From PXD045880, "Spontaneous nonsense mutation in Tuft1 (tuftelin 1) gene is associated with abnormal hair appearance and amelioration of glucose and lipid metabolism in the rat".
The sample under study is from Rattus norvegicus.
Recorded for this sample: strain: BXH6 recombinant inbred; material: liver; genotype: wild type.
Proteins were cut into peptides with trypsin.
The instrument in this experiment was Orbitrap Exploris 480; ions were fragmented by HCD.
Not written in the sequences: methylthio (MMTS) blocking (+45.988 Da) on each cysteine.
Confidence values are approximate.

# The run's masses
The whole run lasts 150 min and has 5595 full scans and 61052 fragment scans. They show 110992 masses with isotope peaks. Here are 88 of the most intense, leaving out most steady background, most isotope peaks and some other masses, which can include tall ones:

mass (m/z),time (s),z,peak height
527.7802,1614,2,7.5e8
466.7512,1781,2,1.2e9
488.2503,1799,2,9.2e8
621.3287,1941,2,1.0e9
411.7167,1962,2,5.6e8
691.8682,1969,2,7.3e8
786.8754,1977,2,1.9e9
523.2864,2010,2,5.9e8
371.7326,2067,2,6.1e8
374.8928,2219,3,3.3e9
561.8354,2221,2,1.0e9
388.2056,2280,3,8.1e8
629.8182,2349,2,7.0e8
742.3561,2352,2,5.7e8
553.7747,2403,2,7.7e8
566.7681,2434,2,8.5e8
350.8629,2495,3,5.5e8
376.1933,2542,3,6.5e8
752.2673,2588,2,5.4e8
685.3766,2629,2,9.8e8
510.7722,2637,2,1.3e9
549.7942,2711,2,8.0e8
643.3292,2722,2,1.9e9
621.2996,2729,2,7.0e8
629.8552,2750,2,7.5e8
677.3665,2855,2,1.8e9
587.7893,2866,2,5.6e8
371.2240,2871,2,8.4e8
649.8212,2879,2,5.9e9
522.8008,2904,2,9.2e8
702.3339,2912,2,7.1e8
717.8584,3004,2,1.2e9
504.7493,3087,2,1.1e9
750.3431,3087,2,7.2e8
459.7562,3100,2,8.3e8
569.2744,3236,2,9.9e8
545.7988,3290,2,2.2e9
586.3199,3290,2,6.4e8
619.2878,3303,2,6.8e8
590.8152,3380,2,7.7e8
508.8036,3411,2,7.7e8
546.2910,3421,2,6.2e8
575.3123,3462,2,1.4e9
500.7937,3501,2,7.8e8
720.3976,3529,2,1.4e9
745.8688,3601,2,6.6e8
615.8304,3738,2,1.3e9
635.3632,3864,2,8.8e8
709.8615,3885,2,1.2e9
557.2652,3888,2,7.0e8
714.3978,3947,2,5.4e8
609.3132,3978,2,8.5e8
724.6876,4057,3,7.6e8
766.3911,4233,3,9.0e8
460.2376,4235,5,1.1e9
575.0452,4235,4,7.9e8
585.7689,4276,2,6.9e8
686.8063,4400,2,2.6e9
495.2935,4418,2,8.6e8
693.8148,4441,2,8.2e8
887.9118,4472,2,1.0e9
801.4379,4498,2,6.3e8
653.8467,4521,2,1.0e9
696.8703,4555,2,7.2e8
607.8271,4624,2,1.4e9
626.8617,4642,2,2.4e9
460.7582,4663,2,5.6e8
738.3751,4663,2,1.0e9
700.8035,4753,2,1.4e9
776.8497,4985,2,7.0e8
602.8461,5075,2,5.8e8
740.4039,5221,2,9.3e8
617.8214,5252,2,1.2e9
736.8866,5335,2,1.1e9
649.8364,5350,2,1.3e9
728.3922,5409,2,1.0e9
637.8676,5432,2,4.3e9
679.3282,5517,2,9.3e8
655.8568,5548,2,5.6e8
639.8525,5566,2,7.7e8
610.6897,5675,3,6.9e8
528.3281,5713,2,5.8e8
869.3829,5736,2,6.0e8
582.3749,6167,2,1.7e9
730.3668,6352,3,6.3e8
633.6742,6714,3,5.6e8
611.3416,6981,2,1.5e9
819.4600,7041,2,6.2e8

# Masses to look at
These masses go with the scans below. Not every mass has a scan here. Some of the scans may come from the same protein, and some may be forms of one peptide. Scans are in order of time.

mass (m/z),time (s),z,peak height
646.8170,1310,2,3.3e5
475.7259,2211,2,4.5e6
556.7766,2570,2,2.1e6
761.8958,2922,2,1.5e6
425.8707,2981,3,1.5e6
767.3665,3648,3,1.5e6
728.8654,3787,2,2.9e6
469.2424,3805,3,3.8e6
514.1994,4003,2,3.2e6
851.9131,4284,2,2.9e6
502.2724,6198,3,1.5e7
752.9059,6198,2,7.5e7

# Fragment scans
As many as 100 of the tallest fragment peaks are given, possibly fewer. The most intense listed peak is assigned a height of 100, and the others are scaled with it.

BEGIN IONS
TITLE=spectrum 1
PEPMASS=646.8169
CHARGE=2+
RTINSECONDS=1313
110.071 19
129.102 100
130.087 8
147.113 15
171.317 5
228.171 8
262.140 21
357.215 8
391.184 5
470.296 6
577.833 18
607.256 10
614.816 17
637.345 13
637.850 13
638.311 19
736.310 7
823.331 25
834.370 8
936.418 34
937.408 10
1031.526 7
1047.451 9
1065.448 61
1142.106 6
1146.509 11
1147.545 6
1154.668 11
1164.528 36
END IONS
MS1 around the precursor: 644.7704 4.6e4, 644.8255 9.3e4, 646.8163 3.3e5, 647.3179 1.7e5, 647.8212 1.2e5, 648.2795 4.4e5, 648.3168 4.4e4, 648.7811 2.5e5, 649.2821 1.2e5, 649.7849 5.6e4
Candidate: KVELSESEEDK - 99%
Marked peaks:
ion	m/z
y1	147.113
y2	262.140
y3	391.184
y5	607.256
y6	736.310
y7	823.331
y8	936.418
y9	1065.448
y10	1164.528
b2	228.171
b3	357.215
b4	470.296
b10	1146.509
y1-H2O	129.102
y1-NH3	130.087
y9-H2O	1047.451
prec-NH3++	638.311

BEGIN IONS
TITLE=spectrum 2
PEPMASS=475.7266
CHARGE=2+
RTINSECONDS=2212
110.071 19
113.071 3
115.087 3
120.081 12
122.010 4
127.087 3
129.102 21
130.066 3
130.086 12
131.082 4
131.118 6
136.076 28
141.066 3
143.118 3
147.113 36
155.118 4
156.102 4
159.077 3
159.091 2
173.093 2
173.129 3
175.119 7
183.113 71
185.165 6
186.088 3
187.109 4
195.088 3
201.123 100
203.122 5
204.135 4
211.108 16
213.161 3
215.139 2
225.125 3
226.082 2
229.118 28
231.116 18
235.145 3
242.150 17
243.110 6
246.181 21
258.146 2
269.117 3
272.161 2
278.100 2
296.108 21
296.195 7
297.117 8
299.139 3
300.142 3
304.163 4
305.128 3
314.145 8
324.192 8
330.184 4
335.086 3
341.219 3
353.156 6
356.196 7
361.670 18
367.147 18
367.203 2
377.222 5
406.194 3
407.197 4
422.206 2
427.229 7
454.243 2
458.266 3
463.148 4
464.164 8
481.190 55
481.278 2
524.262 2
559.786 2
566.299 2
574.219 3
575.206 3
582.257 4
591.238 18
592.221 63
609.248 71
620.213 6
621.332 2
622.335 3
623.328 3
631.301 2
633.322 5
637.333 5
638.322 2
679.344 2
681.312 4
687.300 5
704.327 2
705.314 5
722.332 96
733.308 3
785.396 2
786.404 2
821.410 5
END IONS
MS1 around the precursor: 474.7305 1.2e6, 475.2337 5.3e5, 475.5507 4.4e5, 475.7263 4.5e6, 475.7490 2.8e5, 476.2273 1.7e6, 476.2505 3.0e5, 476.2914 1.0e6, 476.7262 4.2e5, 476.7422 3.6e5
Candidate: EVIQNACK - 99%
Marked peaks:
ion	m/z
y1	147.113
y2	296.108
y3	367.147
y4	481.190
y5	609.248
y5++	305.128
y6	722.332
y6++	361.670
b2	229.118
y1-H2O	129.102
y1-NH3	130.086
y2-H2O	278.100
y4-NH3	464.164
y5-NH3	592.221
y6-NH3++	353.156
b2-H2O	211.108
b3-H2O	324.192
b5-H2O	566.299
b6-H2O	637.333
a2	201.123
int VI-CO	185.165
int NA	186.088
int VI	213.161
int IQ	242.150
int QN	243.110
int QNA	314.145
int NAC	335.086
int VIQ	341.219
int IQNA	427.229

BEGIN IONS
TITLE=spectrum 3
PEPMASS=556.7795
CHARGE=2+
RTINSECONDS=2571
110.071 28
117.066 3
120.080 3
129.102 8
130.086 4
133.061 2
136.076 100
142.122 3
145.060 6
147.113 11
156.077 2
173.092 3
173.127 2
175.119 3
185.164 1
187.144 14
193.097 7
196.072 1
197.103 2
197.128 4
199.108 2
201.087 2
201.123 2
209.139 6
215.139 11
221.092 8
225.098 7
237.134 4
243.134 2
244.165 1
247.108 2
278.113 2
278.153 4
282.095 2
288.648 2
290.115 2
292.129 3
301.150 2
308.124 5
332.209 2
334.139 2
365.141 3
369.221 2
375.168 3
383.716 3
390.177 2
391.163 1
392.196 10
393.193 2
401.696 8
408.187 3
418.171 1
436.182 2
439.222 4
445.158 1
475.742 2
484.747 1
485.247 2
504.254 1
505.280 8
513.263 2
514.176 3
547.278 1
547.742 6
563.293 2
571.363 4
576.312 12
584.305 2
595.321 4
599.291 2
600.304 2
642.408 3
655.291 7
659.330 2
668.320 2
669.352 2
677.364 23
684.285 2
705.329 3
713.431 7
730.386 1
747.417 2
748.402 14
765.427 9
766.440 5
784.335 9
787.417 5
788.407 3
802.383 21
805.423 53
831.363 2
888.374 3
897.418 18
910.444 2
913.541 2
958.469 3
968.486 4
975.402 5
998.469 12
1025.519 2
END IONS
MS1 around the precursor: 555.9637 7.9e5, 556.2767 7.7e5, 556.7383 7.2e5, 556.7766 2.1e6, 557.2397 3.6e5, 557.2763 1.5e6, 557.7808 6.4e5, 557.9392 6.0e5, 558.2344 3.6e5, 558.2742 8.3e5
Candidate: SGYGATALNMK - 90%
Marked peaks:
ion	m/z
y1	147.113
y2	278.153
y3	392.196
y4	505.280
y5	576.312
y6	677.364
y7	748.402
y8	805.423
y9	968.486
y9++	484.747
b2	145.060
b3	308.124
b4	365.141
b5	436.182
y1-H2O	129.102
y1-NH3	130.086
y3-NH3	375.168
y7-H2O	730.386
y8-H2O	787.417
y9-H2O++	475.742
y10-H2O++	504.254
b3-H2O	290.115
b5-H2O	418.171
a2	117.066
a5	408.187
int AT	173.092
int GY-CO	193.097
int GY	221.092
int GYG	278.113
int YGA	292.129
int GATA	301.150
Imm-Y	136.076

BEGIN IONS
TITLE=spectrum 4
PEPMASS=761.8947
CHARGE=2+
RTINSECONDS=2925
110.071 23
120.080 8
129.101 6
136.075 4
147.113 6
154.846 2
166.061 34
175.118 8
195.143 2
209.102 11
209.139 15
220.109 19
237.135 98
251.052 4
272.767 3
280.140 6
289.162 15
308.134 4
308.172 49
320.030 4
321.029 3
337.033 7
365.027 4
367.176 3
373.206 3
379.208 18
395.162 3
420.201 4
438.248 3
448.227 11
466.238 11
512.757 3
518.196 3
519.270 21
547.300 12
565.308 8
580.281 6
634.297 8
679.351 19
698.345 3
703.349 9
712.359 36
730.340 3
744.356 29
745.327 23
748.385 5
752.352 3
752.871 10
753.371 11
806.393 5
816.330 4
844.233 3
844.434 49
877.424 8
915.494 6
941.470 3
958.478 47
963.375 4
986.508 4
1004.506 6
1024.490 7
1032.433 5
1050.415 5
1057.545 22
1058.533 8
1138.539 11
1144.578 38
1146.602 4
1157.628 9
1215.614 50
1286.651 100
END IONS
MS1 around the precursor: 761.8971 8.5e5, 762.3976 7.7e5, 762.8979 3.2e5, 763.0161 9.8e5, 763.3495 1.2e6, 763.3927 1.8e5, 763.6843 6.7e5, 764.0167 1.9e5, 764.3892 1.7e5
Candidate: VHAASVNPIDVNMR - 99%
Marked peaks:
ion	m/z
y1	175.118
y3	420.201
y4	519.270
y5	634.297
y7	844.434
y8	958.478
y9	1057.545
y10	1144.578
y11	1215.614
y12	1286.651
y13++	712.359
b2	237.135
b3	308.172
b4	379.208
b5	466.238
b6	565.308
b7	679.351
b10	1004.506
y13-H2O++	703.349
b5-H2O	448.227
b6-H2O	547.300
b10-H2O	986.508
a2	209.139
a5	438.248
int HA	209.102
int HAA	280.140
Imm-H	110.071

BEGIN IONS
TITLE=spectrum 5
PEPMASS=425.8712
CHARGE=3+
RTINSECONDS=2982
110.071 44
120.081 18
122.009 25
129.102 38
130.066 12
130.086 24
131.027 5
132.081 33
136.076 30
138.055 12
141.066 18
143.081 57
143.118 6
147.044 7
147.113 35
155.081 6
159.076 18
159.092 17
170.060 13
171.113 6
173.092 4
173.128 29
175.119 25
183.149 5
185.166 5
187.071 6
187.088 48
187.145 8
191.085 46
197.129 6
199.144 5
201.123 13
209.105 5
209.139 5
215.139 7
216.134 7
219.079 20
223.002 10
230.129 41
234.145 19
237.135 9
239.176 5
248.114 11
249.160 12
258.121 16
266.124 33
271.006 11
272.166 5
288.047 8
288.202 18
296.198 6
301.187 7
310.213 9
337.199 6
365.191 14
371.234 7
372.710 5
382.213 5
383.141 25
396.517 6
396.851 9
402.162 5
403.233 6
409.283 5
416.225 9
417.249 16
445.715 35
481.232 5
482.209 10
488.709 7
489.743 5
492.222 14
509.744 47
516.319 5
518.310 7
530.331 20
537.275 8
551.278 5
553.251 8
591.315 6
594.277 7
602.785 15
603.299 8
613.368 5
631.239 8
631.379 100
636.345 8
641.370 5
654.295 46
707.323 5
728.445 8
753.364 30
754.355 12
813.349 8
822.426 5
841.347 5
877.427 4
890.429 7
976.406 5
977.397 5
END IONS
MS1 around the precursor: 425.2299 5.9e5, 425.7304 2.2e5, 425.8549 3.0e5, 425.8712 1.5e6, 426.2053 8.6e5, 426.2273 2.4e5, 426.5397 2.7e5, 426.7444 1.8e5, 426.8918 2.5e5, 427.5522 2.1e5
Candidate: AWGAHVTAVCSK - 99%
Marked peaks:
ion	m/z
y1	147.113
y2	234.145
y3	383.141
y4	482.209
y5	553.251
y6	654.295
y7	753.364
y8	890.429
y8++	445.715
y9++	481.232
y10++	509.744
y11++	602.785
b2	258.121
y1-H2O	129.102
y1-NH3	130.086
y2-H2O	216.134
y11-NH3++	594.277
a2	230.129
int GAH	266.124
int GAHV	365.191
Imm-H	110.071
Imm-W	159.092

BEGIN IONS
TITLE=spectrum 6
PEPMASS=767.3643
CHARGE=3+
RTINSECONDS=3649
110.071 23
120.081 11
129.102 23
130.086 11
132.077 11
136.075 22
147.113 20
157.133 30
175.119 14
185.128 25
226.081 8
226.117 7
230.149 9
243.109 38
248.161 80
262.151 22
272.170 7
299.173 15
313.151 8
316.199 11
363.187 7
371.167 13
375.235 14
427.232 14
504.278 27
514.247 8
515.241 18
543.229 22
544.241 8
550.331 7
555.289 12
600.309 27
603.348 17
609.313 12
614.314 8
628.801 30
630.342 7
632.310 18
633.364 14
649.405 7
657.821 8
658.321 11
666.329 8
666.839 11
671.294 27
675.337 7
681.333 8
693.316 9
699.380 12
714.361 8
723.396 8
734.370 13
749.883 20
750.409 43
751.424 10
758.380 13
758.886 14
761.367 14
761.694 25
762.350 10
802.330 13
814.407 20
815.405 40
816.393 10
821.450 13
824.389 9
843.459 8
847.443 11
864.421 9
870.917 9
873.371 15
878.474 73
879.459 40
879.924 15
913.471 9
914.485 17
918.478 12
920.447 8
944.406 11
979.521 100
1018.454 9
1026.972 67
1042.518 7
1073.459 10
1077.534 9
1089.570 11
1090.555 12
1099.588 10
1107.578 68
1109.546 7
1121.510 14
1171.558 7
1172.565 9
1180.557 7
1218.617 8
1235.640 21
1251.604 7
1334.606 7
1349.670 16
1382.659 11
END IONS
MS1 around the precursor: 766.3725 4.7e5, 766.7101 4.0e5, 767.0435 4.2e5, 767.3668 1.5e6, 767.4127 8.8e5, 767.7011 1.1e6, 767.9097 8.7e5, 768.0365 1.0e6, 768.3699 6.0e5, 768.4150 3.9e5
Candidate: [Gln->pyro-Glu]-QFFHQMAAEQGQAGRPAVDTK - 99%
Marked peaks:
ion	m/z
y1	147.113
y2	248.161
y3	363.187
y6	630.342
y8	843.459
y11	1099.588
y14++	714.361
y15++	749.883
y16++	815.405
y18+++	632.310
y19+++	681.333
b4	543.229
b5	671.294
b6	802.330
b7	873.371
b8	944.406
b9	1073.459
b19++	1026.972
y1-H2O	129.102
y1-NH3	130.086
y2-H2O	230.149
y17-NH3++	870.917
b19-NH3++	1018.454
a4	515.241
prec-H2O+++	761.367
prec-NH3+++	761.694
Imm-H	110.071
Imm-F	120.081

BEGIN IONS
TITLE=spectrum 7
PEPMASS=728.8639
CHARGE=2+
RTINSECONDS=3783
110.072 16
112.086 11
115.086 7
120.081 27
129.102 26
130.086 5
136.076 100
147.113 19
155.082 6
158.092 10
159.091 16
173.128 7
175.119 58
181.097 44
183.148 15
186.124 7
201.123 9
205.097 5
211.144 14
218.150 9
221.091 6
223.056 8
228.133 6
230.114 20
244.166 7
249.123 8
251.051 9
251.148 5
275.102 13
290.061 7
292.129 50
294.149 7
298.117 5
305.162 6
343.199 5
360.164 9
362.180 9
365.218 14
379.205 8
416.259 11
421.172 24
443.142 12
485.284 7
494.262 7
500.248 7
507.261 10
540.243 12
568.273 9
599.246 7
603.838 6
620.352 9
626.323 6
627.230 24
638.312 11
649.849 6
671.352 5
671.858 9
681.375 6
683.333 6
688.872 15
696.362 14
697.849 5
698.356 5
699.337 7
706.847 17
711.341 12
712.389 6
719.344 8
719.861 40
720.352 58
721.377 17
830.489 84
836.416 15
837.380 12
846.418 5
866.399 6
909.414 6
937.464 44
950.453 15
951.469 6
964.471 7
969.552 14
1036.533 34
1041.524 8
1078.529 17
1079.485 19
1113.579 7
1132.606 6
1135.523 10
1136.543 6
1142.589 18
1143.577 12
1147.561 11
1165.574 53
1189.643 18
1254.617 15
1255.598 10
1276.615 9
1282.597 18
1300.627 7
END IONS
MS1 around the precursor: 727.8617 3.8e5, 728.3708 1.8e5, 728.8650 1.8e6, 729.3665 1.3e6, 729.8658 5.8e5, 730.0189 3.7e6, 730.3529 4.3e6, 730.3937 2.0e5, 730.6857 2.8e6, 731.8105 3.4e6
Candidate: CTGYRPILQGFR - 99%
Marked peaks:
ion	m/z
y1	175.119
y3	379.205
y4	507.261
y5	620.352
y7	830.489
y10++	603.838
b2	251.051
b5	627.230
b7	837.380
b8	950.453
b9	1078.529
b10	1135.523
b10++	568.273
b11	1282.597
y1-NH3	158.092
y2-NH3	305.162
y3-NH3	362.180
y8-NH3	969.552
y8-NH3++	485.284
y9-NH3	1132.606
y10-NH3	1189.643
b3-H2O	290.061
a2	223.056
prec-H2O++	719.861
prec-NH3++	720.352
Imm-R-NH3	112.086
Imm-F	120.081
Imm-Y	136.076

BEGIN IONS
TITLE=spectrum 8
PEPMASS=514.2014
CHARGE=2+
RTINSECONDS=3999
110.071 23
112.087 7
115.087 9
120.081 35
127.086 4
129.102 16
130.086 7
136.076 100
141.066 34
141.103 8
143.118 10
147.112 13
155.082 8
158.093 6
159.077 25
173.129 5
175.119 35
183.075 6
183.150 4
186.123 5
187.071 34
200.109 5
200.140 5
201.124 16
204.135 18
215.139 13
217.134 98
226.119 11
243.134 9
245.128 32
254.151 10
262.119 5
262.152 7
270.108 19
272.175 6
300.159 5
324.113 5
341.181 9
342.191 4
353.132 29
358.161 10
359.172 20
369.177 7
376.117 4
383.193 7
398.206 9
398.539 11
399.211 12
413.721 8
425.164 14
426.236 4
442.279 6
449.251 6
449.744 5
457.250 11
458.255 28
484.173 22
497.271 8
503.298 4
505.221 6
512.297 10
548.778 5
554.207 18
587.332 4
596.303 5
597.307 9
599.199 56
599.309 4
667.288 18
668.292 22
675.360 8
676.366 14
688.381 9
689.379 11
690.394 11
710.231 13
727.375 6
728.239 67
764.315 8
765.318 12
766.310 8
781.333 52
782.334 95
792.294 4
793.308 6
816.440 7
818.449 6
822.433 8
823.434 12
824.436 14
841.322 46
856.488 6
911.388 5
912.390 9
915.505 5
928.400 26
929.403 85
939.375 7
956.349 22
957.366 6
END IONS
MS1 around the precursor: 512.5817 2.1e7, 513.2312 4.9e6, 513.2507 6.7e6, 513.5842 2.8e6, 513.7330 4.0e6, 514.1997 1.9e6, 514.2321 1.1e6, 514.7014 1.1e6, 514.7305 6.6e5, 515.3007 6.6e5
Candidate: ADLEDMCGK - 99%
Marked peaks:
ion	m/z
y1	147.112
y2	204.135
y3	353.132
y4	484.173
y5	599.199
y6	728.239
y7	841.322
y8	956.349
b2	187.071
b3	300.159
y1-H2O	129.102
y1-NH3	130.086
y2-H2O	186.123
y6-H2O	710.231
a2	159.077
int DLE	358.161
int EDM	376.117

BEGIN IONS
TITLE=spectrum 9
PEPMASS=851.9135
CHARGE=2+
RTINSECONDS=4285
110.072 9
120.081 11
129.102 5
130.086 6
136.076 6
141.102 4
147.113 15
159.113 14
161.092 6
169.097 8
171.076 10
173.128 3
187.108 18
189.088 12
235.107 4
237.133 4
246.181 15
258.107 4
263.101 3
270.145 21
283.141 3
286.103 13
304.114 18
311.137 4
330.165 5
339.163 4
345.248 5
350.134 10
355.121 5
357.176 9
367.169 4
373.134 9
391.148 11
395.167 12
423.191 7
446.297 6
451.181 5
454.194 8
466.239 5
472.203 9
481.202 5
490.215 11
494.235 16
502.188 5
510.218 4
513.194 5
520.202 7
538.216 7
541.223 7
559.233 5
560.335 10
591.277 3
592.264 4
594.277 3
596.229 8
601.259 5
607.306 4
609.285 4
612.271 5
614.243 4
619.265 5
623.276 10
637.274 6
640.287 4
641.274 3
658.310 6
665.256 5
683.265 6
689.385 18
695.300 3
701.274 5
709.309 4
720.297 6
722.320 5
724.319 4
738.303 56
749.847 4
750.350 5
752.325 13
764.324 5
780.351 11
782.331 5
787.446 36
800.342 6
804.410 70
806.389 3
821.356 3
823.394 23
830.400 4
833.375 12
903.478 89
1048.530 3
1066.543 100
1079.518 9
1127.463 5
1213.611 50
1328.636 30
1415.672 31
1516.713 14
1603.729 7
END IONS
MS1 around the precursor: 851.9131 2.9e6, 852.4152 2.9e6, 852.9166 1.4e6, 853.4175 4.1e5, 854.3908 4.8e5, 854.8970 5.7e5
Candidate: VSTSDFYVDENTVVK - 99%
Marked peaks:
ion	m/z
y1	147.113
y2	246.181
y3	345.248
y4	446.297
y5	560.335
y6	689.385
y7	804.410
y8	903.478
y9	1066.543
y10	1213.611
y10++	607.306
y11	1328.636
y12	1415.672
y13	1516.713
b2	187.108
b5	490.215
b7	800.342
y1-H2O	129.102
y1-NH3	130.086
y9-H2O	1048.530
y13-H2O++	749.847
y13-NH3++	750.350
b2-H2O	169.097
b3-H2O	270.145
b4-H2O	357.176
b5-H2O	472.203
b6-H2O	619.265
b7-H2O	782.331
a2	159.113
int ST-CO	161.092
int ST-H2O	171.076
int ST	189.088
int DF-CO	235.107
int DF	263.101
int FY-CO	283.141
int TSD-H2O	286.103
int TSD	304.114
int FY	311.137
int SDF	350.134
int STSD	391.148
int TSDF	451.181
int SDFY	513.194
Imm-F	120.081
Imm-Y	136.076

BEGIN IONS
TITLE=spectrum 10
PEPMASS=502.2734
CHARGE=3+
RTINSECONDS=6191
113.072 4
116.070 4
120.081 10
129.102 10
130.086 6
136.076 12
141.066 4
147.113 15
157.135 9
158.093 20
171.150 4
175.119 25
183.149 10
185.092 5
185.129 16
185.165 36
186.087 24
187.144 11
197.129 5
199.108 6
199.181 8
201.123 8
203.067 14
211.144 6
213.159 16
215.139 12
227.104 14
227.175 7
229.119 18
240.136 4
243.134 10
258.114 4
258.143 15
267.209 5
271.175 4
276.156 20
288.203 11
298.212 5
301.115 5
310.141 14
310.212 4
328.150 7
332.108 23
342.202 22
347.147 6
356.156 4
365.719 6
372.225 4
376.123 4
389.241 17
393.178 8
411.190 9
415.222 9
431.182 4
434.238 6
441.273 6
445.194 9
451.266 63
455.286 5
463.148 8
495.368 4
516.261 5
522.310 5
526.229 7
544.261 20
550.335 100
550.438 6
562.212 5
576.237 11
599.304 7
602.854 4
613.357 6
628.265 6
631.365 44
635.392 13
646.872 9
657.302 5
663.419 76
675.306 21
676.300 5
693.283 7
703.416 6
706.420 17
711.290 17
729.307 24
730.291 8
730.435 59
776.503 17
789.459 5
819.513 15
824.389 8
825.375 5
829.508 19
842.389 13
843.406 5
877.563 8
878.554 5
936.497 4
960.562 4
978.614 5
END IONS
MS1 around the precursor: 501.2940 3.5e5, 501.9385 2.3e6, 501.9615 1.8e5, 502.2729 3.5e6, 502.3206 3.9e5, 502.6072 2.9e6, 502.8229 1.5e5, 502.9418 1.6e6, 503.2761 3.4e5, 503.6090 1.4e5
Candidate: NADPETTLLVYLR - 99%
Marked peaks:
ion	m/z
y1	175.119
y2	288.203
y3	451.266
y4	550.335
y5	663.419
y6	776.503
y10++	602.854
b2	186.087
b3	301.115
b7	729.307
b8	842.389
y2-NH3	271.175
y3-NH3	434.238
b7-H2O	711.290
a2	158.093
int PET-H2O	310.141
int PET	328.150
Imm-Y	136.076

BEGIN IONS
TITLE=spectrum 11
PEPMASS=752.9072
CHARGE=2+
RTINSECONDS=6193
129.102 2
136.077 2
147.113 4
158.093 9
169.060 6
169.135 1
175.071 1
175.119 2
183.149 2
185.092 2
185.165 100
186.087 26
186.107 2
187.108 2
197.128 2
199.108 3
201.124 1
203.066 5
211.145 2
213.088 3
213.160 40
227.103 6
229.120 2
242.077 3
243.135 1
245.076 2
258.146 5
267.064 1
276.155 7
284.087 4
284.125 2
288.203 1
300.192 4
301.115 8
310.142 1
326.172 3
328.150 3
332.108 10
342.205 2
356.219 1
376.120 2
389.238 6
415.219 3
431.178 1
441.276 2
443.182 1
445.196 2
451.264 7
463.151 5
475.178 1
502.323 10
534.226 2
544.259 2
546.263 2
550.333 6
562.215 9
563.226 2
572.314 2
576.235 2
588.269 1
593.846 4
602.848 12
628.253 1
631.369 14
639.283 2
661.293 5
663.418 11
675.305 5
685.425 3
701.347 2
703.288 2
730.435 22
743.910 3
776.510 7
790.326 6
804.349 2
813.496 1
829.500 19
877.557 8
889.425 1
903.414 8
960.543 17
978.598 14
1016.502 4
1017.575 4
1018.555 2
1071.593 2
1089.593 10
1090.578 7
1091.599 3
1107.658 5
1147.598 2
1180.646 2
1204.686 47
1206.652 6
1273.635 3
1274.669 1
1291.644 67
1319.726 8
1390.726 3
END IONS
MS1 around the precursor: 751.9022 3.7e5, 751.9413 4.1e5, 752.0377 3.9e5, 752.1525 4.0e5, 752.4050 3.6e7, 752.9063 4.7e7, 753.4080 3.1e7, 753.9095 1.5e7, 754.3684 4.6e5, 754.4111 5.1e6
The same neutral mass as scan 10, in a different charge state and at about the same time. Recurring here: that scan's b3, y1, y2, y3, y4, y5, y6 and y10++.
Candidate: NADPETTLLVYLR - 99%
Marked peaks:
ion	m/z
y1	175.119
y2	288.203
y3	451.264
y4	550.333
y5	663.418
y6	776.510
y7	877.557
y8	978.598
y9	1107.658
y10	1204.686
y10++	602.848
y11	1319.726
b2	186.087
b3	301.115
b6	628.253
y10-H2O++	593.846
b2-NH3	169.060
b3-NH3	284.087
a2	158.093
prec-H2O++	743.910
int ADP	284.125
int PET-H2O	310.142
int PET	328.150
Imm-Y	136.077

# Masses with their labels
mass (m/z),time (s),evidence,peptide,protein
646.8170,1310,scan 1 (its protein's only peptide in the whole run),KVELSESEEDK,Srrm1 (rests on one peptide)
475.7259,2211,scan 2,EVIQNACK,Cluh
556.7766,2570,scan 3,SGYGATALNMK,Rtn4ip1
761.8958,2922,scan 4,VHAASVNPIDVNMR,Rtn4ip1
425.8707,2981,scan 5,AWGAHVTAVCSK,Rtn4ip1
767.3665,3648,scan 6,[Gln->pyro-Glu]-QFFHQMAAEQGQAGRPAVDTK,Prodh
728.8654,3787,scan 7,CTGYRPILQGFR,Xdh
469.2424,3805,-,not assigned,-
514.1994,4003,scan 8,ADLEDMCGK,Xdh
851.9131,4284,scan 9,VSTSDFYVDENTVVK,Serpina4
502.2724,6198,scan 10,NADPETTLLVYLR,Xdh
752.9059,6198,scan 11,NADPETTLLVYLR,Xdh

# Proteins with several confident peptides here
- Scans 3, 4 and 5: 3 peptides of Reticulon 4 interacting protein 1 (Rtn4ip1, A0ABK0L383). These scans cover residues 91-115 and 240-251 of its 409 residues.
- Scans 7, 8, 10 and 11: 3 peptides of Xanthine dehydrogenase/oxidase (Xdh, P22985). These scans cover residues 19-31, 149-160 and 529-537 of its 1331 residues.